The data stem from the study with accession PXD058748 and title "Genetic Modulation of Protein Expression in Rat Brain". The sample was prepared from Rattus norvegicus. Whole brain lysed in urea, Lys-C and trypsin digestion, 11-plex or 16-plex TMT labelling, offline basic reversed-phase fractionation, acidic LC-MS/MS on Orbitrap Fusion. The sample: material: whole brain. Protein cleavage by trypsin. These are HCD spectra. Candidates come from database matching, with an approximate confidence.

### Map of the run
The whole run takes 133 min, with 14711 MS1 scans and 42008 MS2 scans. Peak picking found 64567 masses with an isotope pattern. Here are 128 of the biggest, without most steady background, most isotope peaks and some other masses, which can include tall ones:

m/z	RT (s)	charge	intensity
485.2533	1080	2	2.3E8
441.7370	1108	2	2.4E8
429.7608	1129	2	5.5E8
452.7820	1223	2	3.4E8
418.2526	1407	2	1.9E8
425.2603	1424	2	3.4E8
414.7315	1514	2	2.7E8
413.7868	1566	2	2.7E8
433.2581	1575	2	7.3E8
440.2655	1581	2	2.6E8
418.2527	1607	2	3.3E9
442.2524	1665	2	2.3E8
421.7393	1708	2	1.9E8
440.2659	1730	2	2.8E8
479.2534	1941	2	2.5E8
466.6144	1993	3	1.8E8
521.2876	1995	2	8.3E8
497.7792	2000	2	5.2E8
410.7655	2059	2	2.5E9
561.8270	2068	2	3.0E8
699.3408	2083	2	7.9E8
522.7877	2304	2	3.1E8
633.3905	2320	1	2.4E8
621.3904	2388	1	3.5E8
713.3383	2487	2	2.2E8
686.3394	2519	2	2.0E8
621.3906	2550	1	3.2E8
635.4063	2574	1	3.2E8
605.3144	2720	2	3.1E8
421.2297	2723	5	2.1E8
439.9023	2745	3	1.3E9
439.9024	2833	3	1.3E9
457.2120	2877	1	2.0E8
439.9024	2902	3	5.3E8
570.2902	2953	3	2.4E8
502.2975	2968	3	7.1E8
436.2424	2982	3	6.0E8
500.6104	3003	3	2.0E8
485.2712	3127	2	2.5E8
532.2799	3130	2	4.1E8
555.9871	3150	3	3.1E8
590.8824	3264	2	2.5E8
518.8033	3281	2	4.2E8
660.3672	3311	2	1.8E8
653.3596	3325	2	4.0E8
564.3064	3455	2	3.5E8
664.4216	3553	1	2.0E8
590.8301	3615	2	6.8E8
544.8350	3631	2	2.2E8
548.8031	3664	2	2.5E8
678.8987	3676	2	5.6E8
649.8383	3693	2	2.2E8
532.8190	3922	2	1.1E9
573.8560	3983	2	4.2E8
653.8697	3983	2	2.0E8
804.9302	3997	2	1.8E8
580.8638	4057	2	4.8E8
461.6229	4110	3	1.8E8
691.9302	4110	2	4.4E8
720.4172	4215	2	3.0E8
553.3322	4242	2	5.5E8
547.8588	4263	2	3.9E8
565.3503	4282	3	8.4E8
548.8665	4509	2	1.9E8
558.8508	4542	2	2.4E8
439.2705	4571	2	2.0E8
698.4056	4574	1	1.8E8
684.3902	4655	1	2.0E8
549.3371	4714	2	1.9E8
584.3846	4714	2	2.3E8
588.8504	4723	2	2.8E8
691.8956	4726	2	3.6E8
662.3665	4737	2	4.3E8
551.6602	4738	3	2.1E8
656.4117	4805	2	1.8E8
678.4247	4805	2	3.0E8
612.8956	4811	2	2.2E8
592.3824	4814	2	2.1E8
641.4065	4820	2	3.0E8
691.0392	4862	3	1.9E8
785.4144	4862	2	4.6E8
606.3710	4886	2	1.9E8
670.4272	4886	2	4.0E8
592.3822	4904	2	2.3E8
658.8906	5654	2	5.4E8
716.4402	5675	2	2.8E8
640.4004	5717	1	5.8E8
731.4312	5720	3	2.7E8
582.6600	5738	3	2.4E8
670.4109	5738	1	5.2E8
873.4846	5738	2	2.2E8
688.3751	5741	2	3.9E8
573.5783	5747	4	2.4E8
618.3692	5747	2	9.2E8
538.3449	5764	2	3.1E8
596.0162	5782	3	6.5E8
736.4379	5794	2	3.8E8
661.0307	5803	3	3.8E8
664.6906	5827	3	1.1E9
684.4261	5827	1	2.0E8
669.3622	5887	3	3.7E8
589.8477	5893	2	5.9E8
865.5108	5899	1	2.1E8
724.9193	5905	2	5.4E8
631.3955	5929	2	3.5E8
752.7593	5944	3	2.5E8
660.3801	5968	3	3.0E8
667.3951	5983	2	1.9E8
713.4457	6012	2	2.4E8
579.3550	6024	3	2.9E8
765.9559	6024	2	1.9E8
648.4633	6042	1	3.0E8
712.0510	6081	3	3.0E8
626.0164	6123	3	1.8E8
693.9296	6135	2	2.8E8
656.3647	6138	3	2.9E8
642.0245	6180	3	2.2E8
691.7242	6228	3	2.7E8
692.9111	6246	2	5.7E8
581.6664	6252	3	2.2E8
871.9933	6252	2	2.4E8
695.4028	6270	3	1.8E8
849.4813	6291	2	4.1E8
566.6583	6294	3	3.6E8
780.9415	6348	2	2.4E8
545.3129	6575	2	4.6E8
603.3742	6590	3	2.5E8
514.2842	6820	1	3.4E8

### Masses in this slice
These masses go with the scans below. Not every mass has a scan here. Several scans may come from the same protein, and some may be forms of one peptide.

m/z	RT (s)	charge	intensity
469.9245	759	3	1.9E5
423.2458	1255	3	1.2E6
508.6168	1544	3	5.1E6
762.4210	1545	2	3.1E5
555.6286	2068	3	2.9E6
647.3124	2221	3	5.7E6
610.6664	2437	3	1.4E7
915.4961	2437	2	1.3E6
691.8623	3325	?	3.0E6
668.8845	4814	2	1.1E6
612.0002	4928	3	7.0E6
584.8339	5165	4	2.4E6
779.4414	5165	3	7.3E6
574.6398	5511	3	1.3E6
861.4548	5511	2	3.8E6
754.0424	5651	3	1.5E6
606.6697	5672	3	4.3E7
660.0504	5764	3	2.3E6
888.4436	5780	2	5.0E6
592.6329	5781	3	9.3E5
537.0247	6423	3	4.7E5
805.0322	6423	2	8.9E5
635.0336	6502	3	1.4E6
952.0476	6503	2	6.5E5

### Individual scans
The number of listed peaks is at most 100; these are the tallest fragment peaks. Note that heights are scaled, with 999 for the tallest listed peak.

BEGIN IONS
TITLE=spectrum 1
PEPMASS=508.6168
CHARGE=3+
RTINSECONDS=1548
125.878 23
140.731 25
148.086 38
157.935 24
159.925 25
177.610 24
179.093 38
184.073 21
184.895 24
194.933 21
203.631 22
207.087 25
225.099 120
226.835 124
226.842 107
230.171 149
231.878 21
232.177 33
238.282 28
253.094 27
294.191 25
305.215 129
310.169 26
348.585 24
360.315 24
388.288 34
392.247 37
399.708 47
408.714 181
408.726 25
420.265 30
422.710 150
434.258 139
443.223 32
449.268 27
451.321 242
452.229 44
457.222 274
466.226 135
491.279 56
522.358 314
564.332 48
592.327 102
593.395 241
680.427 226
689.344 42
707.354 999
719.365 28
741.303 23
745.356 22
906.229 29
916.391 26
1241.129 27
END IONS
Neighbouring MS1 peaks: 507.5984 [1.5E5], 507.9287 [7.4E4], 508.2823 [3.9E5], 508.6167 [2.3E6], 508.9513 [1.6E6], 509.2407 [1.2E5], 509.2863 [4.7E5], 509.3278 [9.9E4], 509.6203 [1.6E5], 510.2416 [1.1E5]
Leading candidate: (tmtpro)-EGTDHSAAK(tmtpro) (confident)
From: Metabotropic glycine receptor (Gpr158, D4A6L0)
Peak assignments: 207.09 int HS-H2O | 225.10 int HS | 253.09 int DH | 305.22 cleaved tag | 422.71 b5^2 | 434.26 b1 | 451.32 y1 | 457.22 b6-H2O^2 | 466.23 b6^2 | 491.28 b2 | 522.36 y2 | 564.33 a3 | 592.33 b3 | 593.40 y3 | 680.43 y4 | 689.34 b4-H2O | 707.35 b4

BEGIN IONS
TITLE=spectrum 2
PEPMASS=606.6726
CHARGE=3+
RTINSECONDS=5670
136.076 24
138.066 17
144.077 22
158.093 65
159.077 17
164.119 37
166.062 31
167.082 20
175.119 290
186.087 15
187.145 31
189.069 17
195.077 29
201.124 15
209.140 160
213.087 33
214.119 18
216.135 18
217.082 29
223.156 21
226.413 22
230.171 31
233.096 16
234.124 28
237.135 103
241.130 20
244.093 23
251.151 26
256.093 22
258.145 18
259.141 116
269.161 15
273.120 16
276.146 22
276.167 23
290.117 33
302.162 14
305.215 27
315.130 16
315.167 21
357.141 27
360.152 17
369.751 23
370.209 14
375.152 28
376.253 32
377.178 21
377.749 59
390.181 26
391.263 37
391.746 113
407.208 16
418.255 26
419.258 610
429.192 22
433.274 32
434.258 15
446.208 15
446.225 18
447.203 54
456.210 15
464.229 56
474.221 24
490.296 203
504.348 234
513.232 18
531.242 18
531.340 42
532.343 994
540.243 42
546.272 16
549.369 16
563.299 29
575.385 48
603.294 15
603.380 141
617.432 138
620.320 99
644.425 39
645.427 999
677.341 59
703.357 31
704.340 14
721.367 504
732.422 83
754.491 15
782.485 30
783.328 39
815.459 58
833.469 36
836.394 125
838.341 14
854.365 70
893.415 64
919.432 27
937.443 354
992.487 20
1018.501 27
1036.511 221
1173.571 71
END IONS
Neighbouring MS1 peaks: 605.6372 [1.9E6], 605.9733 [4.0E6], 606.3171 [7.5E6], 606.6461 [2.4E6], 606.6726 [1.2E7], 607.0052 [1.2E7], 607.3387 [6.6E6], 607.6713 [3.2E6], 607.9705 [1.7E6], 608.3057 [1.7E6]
Leading candidate: (tmtpro)-NLLHVTDTGVGMTR (probable)
From: Endoplasmin (Hsp90b1, Q66HD0)
Peak assignments: 158.09 y1-NH3 | 159.08 int TG | 175.12 y1 | 189.07 int GM | 201.12 int VT | 209.14 int HV-CO | 214.12 int GVG | 217.08 int TD | 223.16 int LH-CO | 233.10 int MT | 237.14 int HV | 251.15 int LH | 258.15 int TGV | 259.14 y2-NH3 | 276.17 y2 | 290.12 int GMT | 305.22 cleaved tag | 315.17 int TGVG | 375.15 int TDTG | 390.18 y3-NH3 | 391.26 a1 | 391.75 b4^2 | 407.21 y3 | 419.26 b1 | 447.20 y4-NH3 | 464.23 y4 | 504.35 a2 | 532.34 b2 | 546.27 y5-NH3 | 563.30 y5 | 603.29 y6-NH3 | 617.43 a3 | 620.32 y6 | 645.43 b3 | 703.36 y7-H2O | 704.34 y7-NH3 | 721.37 y7 | 754.49 a4 | 782.49 b4 | 836.39 y8 | 919.43 y9-H2O | 937.44 y9 | 1018.50 y10-H2O | 1036.51 y10 | 1173.57 y11

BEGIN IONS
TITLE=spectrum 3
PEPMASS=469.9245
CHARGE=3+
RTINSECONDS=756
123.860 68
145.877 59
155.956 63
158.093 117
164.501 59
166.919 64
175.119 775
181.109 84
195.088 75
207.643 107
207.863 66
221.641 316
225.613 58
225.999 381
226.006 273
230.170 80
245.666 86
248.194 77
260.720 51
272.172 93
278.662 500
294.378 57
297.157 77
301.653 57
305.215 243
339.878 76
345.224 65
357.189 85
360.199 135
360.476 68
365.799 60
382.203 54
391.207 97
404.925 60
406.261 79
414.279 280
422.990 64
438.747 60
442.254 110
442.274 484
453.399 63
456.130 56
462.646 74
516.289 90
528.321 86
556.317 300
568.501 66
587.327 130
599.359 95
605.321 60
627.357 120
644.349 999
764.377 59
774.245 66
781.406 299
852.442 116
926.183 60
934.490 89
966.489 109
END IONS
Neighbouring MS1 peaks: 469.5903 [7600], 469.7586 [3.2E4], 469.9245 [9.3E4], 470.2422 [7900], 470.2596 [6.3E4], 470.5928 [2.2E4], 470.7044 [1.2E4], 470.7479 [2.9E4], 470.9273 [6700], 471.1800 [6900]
Leading candidate: (tmtpro)-HNAHGAGNGLR (confident)
From: Protein phosphatase 1B (Ppm1b, P35815)
Peak assignments: 158.09 y1-NH3 | 175.12 y1 | 195.09 int HG | 221.64 b1^2 | 278.66 b2^2 | 305.22 cleaved tag | 345.22 y3 | 391.21 y8^2 | 414.28 a1 | 442.27 b1 | 516.29 y5 | 528.32 a2 | 556.32 b2 | 587.33 y6 | 599.36 a3 | 627.36 b3 | 644.35 y7 | 764.38 y8-NH3 | 781.41 y8 | 852.44 y9 | 966.49 y10

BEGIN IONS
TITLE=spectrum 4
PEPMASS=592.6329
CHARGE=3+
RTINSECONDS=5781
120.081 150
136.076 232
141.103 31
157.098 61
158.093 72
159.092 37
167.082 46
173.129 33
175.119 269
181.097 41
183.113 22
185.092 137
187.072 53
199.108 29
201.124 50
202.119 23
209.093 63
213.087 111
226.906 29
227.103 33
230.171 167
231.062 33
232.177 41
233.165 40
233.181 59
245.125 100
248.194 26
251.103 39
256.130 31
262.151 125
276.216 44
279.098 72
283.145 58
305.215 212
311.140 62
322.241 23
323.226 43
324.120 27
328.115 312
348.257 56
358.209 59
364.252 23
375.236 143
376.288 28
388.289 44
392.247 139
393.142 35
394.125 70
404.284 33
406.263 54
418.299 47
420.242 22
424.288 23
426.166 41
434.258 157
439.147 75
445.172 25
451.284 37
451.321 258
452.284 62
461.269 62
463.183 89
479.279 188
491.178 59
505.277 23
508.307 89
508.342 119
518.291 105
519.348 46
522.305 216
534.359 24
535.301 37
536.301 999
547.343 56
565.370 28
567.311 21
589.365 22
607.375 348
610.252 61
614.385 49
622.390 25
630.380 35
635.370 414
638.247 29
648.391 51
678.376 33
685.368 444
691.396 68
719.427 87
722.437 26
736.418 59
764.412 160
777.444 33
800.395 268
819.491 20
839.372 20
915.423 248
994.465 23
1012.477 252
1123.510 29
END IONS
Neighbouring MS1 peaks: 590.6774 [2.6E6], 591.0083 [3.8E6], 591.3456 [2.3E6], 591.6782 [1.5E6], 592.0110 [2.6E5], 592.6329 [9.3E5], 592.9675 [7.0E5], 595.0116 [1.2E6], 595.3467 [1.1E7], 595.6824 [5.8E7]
Leading candidate: (tmtpro)-SSGVEPDDYFLSR (confident)
From: Exo/endonuclease G (Exog, A0ABK0LY75)
Peak assignments: 120.08 Imm-F | 136.08 Imm-Y | 157.10 int GV | 158.09 y1-NH3 | 173.13 int LS-CO | 175.12 y1 | 183.11 int LS-H2O | 185.09 int PD-CO | 199.11 int EP-CO | 201.12 int LS | 209.09 int EP-H2O | 213.09 int PD | 227.10 int EP | 231.06 int DD | 245.13 y2-NH3 | 251.10 int DY-CO | 262.15 y2 | 279.10 int DY | 283.15 int YF-CO | 305.22 cleaved tag | 311.14 int YF | 328.12 int PDD | 358.21 y3-NH3 | 364.25 a1 | 375.24 y3 | 392.25 b1 | 394.13 int DDY | 426.17 int DYF | 451.28 a2 | 461.27 b2-H2O | 479.28 b2 | 491.18 int PDDY | 505.28 y4-NH3 | 508.31 a3 | 518.29 b3-H2O | 522.31 y4 | 536.30 b3 | 607.38 a4 | 635.37 b4 | 638.25 int PDDYF | 685.37 y5 | 736.42 a5 | 764.41 b5 | 800.40 y6 | 915.42 y7 | 994.47 y8-H2O | 1012.48 y8 | 1123.51 y9-H2O

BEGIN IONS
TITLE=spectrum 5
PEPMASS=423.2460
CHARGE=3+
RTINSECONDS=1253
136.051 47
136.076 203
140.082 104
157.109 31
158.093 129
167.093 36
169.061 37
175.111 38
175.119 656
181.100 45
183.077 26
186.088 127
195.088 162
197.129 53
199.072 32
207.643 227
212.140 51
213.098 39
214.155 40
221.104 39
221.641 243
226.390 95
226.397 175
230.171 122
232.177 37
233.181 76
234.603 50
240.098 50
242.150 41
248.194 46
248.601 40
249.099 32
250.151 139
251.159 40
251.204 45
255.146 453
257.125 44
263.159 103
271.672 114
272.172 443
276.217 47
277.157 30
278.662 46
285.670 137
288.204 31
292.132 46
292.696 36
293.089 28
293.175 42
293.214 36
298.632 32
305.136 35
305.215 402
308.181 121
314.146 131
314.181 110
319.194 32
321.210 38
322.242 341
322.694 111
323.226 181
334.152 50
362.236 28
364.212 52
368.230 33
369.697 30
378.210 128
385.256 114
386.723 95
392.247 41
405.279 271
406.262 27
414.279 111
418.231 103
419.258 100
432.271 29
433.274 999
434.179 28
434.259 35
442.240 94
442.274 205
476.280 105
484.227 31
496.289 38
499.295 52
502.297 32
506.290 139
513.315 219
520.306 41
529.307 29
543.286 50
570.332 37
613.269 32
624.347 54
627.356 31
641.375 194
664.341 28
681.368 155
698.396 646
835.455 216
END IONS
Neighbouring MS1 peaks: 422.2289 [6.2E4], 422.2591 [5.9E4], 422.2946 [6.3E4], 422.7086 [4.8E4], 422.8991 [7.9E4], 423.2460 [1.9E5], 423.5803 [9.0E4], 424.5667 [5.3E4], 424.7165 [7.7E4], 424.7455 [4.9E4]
Leading candidate: (tmtpro)-QHGQQLPR (confident)
From: Metabotropic glycine receptor (Gpr158, D4A6L0)
Peak assignments: 157.11 y1-H2O | 158.09 y1-NH3 | 167.09 int HG-CO | 175.12 y1 | 186.09 int GQ | 195.09 int HG | 214.16 int QL-CO | 242.15 int QL | 255.15 y2-NH3 | 257.13 int QQ | 272.17 y2 | 277.16 b2-NH3^2 | 285.67 b2^2 | 305.22 cleaved tag | 314.15 int GQQ | 314.18 b3^2 | 368.23 y3-NH3 | 369.70 b4-NH3^2 | 378.21 b4^2 | 385.26 y3 | 405.28 a1 | 418.23 y7^2 | 433.27 b1 | 442.24 b5^2 | 496.29 y4-NH3 | 513.32 y4 | 570.33 b2 | 624.35 y5-NH3 | 627.36 b3 | 641.38 y5 | 681.37 y6-NH3 | 698.40 y6 | 835.46 y7

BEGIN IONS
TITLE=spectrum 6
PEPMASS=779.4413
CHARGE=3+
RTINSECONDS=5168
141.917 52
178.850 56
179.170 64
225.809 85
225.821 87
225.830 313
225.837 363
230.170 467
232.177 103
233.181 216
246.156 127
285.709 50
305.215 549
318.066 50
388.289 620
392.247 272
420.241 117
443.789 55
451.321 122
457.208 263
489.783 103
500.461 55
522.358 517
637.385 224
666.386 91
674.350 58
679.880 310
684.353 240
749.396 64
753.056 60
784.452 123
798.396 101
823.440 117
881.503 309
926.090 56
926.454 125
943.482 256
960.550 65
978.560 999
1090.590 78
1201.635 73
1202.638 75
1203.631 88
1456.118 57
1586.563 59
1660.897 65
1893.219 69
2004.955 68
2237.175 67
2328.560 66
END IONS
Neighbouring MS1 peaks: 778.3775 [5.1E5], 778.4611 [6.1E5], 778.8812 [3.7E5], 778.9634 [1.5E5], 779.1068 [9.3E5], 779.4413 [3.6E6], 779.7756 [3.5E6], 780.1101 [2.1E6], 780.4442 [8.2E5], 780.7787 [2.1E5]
Leading candidate: (tmtpro)-SYENQK(tmtpro)PPFDAK(tmtpro) (confident)
From: NADPH--cytochrome P450 reductase (Por, P00388)
Peak assignments: 305.22 cleaved tag | 392.25 b1 | 451.32 y1 | 457.21 int PPFD | 489.78 y6^2 | 522.36 y2 | 637.39 y3 | 679.88 b6^2 | 684.35 b3 | 784.45 y4 | 798.40 b4 | 881.50 y5 | 926.45 b5 | 960.55 y6-H2O | 978.56 y6

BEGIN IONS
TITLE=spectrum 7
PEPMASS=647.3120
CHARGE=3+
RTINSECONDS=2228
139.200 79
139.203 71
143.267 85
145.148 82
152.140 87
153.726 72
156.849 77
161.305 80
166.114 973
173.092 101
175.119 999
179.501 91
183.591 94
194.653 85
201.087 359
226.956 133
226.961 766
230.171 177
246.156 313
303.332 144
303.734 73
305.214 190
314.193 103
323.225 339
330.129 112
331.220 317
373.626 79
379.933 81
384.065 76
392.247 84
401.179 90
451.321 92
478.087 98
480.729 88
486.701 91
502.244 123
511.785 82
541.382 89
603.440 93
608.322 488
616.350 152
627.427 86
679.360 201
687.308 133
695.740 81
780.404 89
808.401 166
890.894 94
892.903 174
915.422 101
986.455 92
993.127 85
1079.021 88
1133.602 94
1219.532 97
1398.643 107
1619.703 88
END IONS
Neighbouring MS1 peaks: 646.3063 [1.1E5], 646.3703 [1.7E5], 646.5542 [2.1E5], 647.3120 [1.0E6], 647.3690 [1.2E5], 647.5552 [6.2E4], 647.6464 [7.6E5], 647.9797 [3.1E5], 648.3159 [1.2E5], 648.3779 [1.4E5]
Leading candidate: (tmtpro)-SSEAEEAEVEEDRR (confident)
From: Transcription elongation factor SPT5 (Supt5h, A0A8I5ZR84)
Peak assignments: 166.11 y2^2 | 175.12 y1 | 305.21 cleaved tag | 314.19 y2-NH3 | 330.13 int EAE | 331.22 y2 | 392.25 b1 | 401.18 int EDR | 502.24 y8^2 | 608.32 b3 | 679.36 b4 | 687.31 y5-NH3 | 780.40 a5 | 808.40 b5 | 915.42 y7-NH3 | 986.46 y8-NH3

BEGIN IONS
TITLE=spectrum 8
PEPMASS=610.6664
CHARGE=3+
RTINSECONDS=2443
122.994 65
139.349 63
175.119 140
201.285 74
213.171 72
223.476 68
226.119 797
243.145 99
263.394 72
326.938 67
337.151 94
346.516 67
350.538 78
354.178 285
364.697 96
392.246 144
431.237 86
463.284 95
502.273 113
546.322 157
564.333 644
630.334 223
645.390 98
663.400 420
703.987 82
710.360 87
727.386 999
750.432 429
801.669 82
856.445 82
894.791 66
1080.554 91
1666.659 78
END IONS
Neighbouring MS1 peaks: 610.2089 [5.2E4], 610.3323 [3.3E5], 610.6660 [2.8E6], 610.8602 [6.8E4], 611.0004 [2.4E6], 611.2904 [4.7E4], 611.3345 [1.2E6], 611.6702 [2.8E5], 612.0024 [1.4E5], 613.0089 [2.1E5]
Leading candidate: (tmtpro)-SATVSPQQPQAQQR (confident)
From: Sorbin and SH3 domain containing 1 (Sorbs1, A0A8I6ABE1)
Peak assignments: 175.12 y1 | 226.12 int PQ | 354.18 int PQQ | 392.25 b1 | 431.24 y3 | 463.28 b2 | 502.27 y4 | 546.32 b3-H2O | 564.33 b3 | 630.33 y5 | 645.39 b4-H2O | 663.40 b4 | 710.36 y6-NH3 | 727.39 y6 | 750.43 b5 | 1080.55 y9

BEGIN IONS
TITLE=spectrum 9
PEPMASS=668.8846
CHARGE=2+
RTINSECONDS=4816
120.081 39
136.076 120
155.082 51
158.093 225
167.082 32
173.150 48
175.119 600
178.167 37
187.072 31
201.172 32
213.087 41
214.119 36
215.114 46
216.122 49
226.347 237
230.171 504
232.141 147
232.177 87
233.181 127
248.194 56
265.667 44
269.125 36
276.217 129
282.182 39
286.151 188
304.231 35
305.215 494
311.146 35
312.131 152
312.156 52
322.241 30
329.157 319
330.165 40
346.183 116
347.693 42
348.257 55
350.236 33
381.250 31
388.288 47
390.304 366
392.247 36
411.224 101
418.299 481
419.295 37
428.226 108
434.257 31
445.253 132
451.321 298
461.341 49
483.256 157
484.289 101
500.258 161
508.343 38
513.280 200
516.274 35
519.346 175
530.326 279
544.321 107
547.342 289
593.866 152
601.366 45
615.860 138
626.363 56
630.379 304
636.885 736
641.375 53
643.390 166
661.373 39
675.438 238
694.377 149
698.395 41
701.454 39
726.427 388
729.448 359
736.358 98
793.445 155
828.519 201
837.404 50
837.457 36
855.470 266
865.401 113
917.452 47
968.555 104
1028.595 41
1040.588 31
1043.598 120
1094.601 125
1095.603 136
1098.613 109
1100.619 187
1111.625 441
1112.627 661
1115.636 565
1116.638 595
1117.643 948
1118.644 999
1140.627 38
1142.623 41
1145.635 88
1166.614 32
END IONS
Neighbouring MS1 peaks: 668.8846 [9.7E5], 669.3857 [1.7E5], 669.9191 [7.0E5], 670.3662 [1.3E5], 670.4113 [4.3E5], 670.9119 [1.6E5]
Leading candidate: (tmtpro)-LEM(ox)VVVNGR (confident)
From: Isoform 2 of Neurofascin (Nfasc, P97685-2) (or a close relative)
Peak assignments: 158.09 y1-NH3 | 175.12 y1 | 215.11 y2-NH3 | 232.14 y2 | 305.22 cleaved tag | 329.16 y3-NH3 | 346.18 y3 | 390.30 a1 | 418.30 b1 | 428.23 y4-NH3 | 445.25 y4 | 519.35 a2 | 544.32 y5 | 547.34 b2 | 626.36 y6-NH3 | 630.38 b3-CH4SO | 636.89 p-CH4SO^2 | 643.39 y6 | 694.38 b3 | 726.43 y7-CH4SO | 729.45 b4-CH4SO | 793.45 b4 | 828.52 b5-CH4SO | 855.47 y8-CH4SO

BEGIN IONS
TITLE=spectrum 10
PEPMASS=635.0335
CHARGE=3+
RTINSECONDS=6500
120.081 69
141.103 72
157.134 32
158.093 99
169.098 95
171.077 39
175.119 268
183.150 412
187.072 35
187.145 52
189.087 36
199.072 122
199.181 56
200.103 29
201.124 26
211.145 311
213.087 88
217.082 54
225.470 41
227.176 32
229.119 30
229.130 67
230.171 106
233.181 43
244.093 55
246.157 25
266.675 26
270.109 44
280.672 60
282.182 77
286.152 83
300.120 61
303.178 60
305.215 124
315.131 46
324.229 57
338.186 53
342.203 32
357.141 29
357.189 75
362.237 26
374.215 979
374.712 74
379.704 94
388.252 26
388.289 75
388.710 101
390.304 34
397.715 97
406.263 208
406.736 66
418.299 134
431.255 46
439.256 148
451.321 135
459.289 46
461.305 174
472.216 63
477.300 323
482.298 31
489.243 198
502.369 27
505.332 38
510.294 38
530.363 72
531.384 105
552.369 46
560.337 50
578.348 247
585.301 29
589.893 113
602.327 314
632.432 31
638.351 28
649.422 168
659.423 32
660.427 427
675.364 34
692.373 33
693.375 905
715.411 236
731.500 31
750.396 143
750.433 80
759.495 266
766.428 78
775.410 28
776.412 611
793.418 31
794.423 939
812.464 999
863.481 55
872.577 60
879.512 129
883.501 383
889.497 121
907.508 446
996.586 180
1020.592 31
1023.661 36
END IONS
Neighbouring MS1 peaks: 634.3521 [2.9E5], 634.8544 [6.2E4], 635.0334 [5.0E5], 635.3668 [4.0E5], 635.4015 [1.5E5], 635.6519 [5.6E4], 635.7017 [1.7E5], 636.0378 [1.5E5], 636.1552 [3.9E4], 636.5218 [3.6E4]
Leading candidate: (tmtpro)-TATDTLIAPLLDAGAR (confident)
From: Pannexin-2 (Panx2, P60571)
Peak assignments: 141.10 int AP-CO | 158.09 y1-NH3 | 169.10 int AP | 175.12 y1 | 183.15 int PL-CO | 187.07 int DA | 189.09 int TD-CO | 199.07 int TD-H2O | 199.18 int LI-CO | 200.10 int AGA | 201.12 int LD-CO | 211.15 int PL | 217.08 int TD | 227.18 int LI | 229.12 int LD | 229.13 y2-NH3 | 244.09 int DAG | 246.16 y2 | 282.18 int IAP | 286.15 y3-NH3 | 303.18 y3 | 305.22 cleaved tag | 315.13 int DAGA | 324.23 int PLL | 342.20 int LLD | 357.19 y4-NH3 | 374.22 y4 | 406.26 b1 | 406.74 y8^2 | 439.26 int PLLD | 459.29 b2-H2O | 472.22 y5-NH3 | 477.30 b2 | 489.24 y5 | 510.29 int PLLDA | 560.34 b3-H2O | 578.35 b3 | 585.30 y6-NH3 | 602.33 y6 | 675.36 b4-H2O | 693.38 b4 | 715.41 y7 | 766.43 a5 | 776.41 b5-H2O | 794.42 b5 | 812.46 y8 | 879.51 a6 | 883.50 y9 | 889.50 b6-H2O | 907.51 b6 | 996.59 y10 | 1020.59 b7

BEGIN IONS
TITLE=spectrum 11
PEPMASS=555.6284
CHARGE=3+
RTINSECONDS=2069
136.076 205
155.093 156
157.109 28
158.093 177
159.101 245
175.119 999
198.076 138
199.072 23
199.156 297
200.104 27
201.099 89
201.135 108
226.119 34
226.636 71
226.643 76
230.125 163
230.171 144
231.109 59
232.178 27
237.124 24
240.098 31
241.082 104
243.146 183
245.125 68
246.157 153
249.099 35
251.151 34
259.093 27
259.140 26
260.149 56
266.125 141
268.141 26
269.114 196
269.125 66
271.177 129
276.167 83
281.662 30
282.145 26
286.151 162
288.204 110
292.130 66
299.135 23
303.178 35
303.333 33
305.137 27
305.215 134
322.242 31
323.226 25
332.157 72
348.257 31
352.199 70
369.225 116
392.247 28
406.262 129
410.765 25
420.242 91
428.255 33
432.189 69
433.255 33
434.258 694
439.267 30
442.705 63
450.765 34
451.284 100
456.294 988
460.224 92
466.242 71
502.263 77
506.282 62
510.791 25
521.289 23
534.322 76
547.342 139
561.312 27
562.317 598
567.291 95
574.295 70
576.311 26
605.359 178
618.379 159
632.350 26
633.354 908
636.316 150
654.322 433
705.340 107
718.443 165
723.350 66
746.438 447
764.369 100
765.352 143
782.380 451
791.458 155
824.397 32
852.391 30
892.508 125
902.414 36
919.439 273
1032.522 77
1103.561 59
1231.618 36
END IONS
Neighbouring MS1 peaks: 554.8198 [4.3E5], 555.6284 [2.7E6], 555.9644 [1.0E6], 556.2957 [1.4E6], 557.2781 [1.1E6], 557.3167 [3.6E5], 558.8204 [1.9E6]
Leading candidate: (tmtpro)-EQALHQSTYQR (confident)
From: Solute carrier family 7, member 14 (Slc7a14, D3ZSU3)
Peak assignments: 136.08 Imm-Y | 157.11 y1-H2O | 158.09 y1-NH3 | 175.12 y1 | 200.10 int QA | 251.15 int LH | 266.13 int HQ | 286.15 y2-NH3 | 292.13 int YQ | 303.18 y2 | 305.22 cleaved tag | 406.26 a1 | 434.26 b1 | 460.22 y7^2 | 466.24 y3 | 506.28 b6^2 | 534.32 a2 | 562.32 b2 | 567.29 y4 | 605.36 a3 | 633.35 b3 | 636.32 y5-H2O | 654.32 y5 | 718.44 a4 | 746.44 b4 | 764.37 y6-H2O | 765.35 y6-NH3 | 782.38 y6 | 902.41 y7-NH3 | 919.44 y7 | 1032.52 y8 | 1103.56 y9 | 1231.62 y10

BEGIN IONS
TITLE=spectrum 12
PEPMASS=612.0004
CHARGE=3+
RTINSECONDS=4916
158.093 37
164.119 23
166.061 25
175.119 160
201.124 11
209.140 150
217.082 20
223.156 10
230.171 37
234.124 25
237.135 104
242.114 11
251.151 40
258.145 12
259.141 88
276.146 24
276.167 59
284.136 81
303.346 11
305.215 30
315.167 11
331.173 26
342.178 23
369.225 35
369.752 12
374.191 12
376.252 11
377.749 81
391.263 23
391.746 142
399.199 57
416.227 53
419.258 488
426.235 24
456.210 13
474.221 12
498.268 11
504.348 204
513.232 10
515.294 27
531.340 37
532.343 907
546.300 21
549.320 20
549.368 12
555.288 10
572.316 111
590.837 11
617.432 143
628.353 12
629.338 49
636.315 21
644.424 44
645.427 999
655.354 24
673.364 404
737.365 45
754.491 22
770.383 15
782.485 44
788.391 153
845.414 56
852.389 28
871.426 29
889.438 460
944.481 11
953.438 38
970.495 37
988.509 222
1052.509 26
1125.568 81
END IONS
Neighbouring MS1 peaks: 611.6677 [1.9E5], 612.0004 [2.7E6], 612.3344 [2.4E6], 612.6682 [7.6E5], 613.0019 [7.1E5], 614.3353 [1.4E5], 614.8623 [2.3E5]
Compared with scan 2, this peptide measures about 15.98 Da heavier. Recurring here: scan 2's b1, b2, b3, b4, b4^2, y1 and y2. Moved by the same mass: that scan's y6 to 636.32, y7 to 737.37, y8 to 852.39, y9 to 953.44, y10 to 1052.51.
Leading candidate: (tmtpro)-NLLHVTDTGVGM(ox)TR (confident)
From: Endoplasmin (Hsp90b1, Q66HD0)
Peak assignments: 158.09 y1-NH3 | 175.12 y1 | 201.12 int VT | 209.14 int HV-CO | 217.08 int TD | 223.16 int LH-CO | 237.14 int HV | 251.15 int LH | 258.15 int TGV | 259.14 y2-NH3 | 276.17 y2 | 305.22 cleaved tag | 315.17 int TGVG | 391.26 a1 | 391.75 b4^2 | 416.23 y4-CH4SO | 419.26 b1 | 504.35 a2 | 515.29 y5-CH4SO | 532.34 b2 | 549.32 b7^2 | 572.32 y6-CH4SO | 590.84 b8-H2O^2 | 617.43 a3 | 628.35 b9^2 | 636.32 y6 | 645.43 b3 | 673.36 y7-CH4SO | 737.37 y7 | 754.49 a4 | 782.49 b4 | 788.39 y8-CH4SO | 852.39 y8 | 889.44 y9-CH4SO | 953.44 y9 | 988.51 y10-CH4SO | 1052.51 y10 | 1125.57 y11-CH4SO

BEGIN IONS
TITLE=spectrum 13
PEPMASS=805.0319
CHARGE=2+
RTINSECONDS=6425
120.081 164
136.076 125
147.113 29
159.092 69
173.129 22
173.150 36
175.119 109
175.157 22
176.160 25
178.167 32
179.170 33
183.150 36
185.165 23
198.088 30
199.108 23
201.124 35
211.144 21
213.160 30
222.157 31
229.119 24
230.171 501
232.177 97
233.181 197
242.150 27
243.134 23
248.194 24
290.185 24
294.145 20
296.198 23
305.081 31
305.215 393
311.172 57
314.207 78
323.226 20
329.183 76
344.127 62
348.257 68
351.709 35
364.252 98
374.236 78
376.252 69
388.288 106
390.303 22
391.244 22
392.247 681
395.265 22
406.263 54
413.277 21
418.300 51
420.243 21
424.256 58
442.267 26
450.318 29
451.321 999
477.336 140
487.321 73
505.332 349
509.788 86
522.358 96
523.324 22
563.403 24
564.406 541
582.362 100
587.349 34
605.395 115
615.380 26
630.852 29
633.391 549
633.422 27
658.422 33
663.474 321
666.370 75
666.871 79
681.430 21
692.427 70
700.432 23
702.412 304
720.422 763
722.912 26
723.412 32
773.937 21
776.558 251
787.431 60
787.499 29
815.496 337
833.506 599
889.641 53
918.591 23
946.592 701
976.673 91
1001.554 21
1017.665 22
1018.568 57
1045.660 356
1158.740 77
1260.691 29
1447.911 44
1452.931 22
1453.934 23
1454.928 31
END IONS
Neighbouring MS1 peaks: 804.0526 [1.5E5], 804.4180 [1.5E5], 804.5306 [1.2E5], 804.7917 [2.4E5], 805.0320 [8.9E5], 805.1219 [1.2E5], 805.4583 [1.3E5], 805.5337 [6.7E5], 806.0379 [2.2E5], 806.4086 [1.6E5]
Leading candidate: (tmtpro)-SLQSILVIK(tmtpro) (confident)
From: Ran-binding protein 6 (Ranbp6, D4A634)
Peak assignments: 173.13 int SI-CO | 185.17 int LV-CO | 201.12 int SI | 213.16 int LV | 242.15 int LQ | 296.20 int SIL-H2O | 305.22 cleaved tag | 311.17 int LQS-H2O | 314.21 int SIL | 329.18 int LQS | 364.25 a1 | 392.25 b1 | 413.28 int SILV | 442.27 int LQSI | 451.32 y1 | 477.34 a2 | 487.32 b2-H2O | 505.33 b2 | 564.41 y2 | 605.40 a3 | 615.38 b3-H2O | 633.39 b3 | 663.47 y3 | 692.43 a4 | 702.41 b4-H2O | 720.42 b4 | 776.56 y4 | 815.50 b5-H2O | 833.51 b5 | 889.64 y5 | 918.59 a6 | 946.59 b6 | 976.67 y6 | 1017.67 a7 | 1045.66 b7 | 1158.74 b8

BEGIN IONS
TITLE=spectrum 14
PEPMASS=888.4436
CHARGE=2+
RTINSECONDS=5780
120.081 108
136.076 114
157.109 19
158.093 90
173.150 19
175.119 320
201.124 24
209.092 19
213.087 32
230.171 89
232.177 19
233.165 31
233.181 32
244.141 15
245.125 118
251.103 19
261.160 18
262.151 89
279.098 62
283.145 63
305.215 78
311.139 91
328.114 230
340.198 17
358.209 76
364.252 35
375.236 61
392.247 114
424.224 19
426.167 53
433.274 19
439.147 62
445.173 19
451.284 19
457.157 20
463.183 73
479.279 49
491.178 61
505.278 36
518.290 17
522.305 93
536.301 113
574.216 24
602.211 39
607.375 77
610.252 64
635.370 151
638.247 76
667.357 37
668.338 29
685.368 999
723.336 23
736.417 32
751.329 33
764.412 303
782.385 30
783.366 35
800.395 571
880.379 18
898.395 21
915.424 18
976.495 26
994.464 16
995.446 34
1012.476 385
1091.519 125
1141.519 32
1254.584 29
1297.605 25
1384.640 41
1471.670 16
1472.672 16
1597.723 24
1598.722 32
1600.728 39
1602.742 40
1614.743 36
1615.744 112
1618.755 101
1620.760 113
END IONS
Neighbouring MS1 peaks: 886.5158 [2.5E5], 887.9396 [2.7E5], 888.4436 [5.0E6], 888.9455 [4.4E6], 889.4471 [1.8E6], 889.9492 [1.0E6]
The same neutral mass as scan 4, at another charge and at about the same time. The peaks in common include scan 4's y1, y2, y3, y4, y5, y6, y7 and y8.
Leading candidate: (tmtpro)-SSGVEPDDYFLSR (confident)
From: Exo/endonuclease G (Exog, A0ABK0LY75)
Peak assignments: 120.08 Imm-F | 136.08 Imm-Y | 157.11 y1-H2O | 158.09 y1-NH3 | 175.12 y1 | 201.12 int LS | 213.09 int PD | 233.17 int FL-CO | 244.14 y2-H2O | 245.13 y2-NH3 | 251.10 int DY-CO | 261.16 int FL | 262.15 y2 | 279.10 int DY | 283.15 int YF-CO | 305.22 cleaved tag | 311.14 int YF | 328.11 int PDD | 358.21 y3-NH3 | 364.25 a1 | 375.24 y3 | 392.25 b1 | 424.22 int YFL | 426.17 int DYF | 451.28 a2 | 457.16 int EPDD | 479.28 b2 | 491.18 int PDDY | 505.28 y4-NH3 | 518.29 b3-H2O | 522.31 y4 | 536.30 b3 | 607.38 a4 | 635.37 b4 | 638.25 int PDDYF | 667.36 y5-H2O | 668.34 y5-NH3 | 685.37 y5 | 736.42 a5 | 751.33 int PDDYFL | 764.41 b5 | 782.39 y6-H2O | 783.37 y6-NH3 | 800.40 y6 | 898.40 y7-NH3 | 915.42 y7 | 976.50 b7 | 994.46 y8-H2O | 995.45 y8-NH3 | 1012.48 y8 | 1091.52 b8 | 1141.52 y9 | 1254.58 b9 | 1297.61 y11 | 1384.64 y12

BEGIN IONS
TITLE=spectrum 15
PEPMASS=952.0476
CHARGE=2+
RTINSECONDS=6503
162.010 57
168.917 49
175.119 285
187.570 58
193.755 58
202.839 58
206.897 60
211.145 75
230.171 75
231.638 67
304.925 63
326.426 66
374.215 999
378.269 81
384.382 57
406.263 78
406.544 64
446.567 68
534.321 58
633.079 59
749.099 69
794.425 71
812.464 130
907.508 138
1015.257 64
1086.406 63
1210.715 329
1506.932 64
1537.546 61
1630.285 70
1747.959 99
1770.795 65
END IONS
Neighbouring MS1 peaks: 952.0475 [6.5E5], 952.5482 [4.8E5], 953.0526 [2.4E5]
The same neutral mass as scan 10, in a different charge state and at about the same time. Recurring here: that scan's b1, b5, b6, y1, y4 and y8.
Leading candidate: (tmtpro)-TATDTLIAPLLDAGAR (probable)
From: Pannexin-2 (Panx2, P60571)
Peak assignments: 175.12 y1 | 211.15 int PL | 374.22 y4 | 378.27 a1 | 406.26 b1 | 794.43 b5 | 812.46 y8 | 907.51 b6 | 1210.72 y12

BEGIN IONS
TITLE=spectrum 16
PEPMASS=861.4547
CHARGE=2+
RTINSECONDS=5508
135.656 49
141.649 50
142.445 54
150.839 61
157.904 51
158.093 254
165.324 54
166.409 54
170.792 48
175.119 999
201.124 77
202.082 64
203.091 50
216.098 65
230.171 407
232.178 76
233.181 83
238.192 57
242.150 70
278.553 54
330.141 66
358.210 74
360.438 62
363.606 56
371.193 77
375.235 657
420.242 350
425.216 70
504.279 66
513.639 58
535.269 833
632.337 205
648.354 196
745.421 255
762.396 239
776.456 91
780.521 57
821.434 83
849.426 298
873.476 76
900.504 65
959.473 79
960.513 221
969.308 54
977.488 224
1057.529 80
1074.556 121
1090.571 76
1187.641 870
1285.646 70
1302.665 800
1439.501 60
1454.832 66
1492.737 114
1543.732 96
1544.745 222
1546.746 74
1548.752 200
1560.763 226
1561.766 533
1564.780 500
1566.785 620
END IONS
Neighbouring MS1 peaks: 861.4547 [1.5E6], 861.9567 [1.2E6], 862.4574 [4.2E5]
Leading candidate: (tmtpro)-DDLNSQLQESLR (confident)
From: GRIP1-associated protein 1 (Gripap1, Q9JHZ4)
Peak assignments: 158.09 y1-NH3 | 175.12 y1 | 201.12 int SL | 202.08 int NS | 216.10 int SQ | 242.15 int QL | 330.14 int NSQ | 358.21 y3-NH3 | 371.19 int LQE | 375.24 y3 | 420.24 b1 | 504.28 y4 | 535.27 b2 | 632.34 y5 | 648.35 b3 | 745.42 y6 | 762.40 b4 | 821.43 a5 | 849.43 b5 | 873.48 y7 | 959.47 b6-H2O | 960.51 y8 | 977.49 b6 | 1057.53 y9-NH3 | 1074.56 y9 | 1090.57 b7 | 1187.64 y10 | 1285.65 y11-NH3 | 1302.67 y11

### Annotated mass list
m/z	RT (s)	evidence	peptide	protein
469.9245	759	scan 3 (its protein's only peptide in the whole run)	(tmtpro)-HNAHGAGNGLR	Ppm1b (rests on one peptide)
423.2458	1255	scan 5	(tmtpro)-QHGQQLPR	Gpr158
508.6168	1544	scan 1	(tmtpro)-EGTDHSAAK(tmtpro)	Gpr158
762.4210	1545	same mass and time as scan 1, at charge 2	(tmtpro)-EGTDHSAAK(tmtpro)	Gpr158
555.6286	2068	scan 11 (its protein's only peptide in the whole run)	(tmtpro)-EQALHQSTYQR	Slc7a14 (rests on one peptide)
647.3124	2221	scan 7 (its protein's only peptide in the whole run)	(tmtpro)-SSEAEEAEVEEDRR	Supt5h (rests on one peptide)
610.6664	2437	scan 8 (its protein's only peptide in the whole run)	(tmtpro)-SATVSPQQPQAQQR	Sorbs1 (rests on one peptide)
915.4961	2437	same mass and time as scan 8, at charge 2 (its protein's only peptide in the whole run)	(tmtpro)-SATVSPQQPQAQQR	Sorbs1 (rests on one peptide)
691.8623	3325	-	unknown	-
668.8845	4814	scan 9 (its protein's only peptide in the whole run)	(tmtpro)-LEM(ox)VVVNGR	Nfasc (or a close relative) (rests on one peptide)
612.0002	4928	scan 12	(tmtpro)-NLLHVTDTGVGM(ox)TR	Hsp90b1
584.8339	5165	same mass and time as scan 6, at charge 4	(tmtpro)-SYENQK(tmtpro)PPFDAK(tmtpro)	Por
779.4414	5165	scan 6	(tmtpro)-SYENQK(tmtpro)PPFDAK(tmtpro)	Por
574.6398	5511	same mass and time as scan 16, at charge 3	(tmtpro)-DDLNSQLQESLR	Gripap1
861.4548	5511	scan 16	(tmtpro)-DDLNSQLQESLR	Gripap1
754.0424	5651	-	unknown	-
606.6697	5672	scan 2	(tmtpro)-NLLHVTDTGVGMTR	Hsp90b1
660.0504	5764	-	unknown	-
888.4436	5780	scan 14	(tmtpro)-SSGVEPDDYFLSR	Exog
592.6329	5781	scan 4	(tmtpro)-SSGVEPDDYFLSR	Exog
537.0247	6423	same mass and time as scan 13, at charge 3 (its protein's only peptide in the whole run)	(tmtpro)-SLQSILVIK(tmtpro)	Ranbp6 (rests on one peptide)
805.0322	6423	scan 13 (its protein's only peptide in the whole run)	(tmtpro)-SLQSILVIK(tmtpro)	Ranbp6 (rests on one peptide)
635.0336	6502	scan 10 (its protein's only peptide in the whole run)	(tmtpro)-TATDTLIAPLLDAGAR	Panx2 (rests on one peptide)
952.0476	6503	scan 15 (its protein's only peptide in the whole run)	(tmtpro)-TATDTLIAPLLDAGAR	Panx2 (rests on one peptide)

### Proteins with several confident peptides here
- Scans 1 and 5: 2 peptides of Metabotropic glycine receptor (Gpr158, D4A6L0). These scans cover residues 44-51 and 775-783 of its 1202 residues.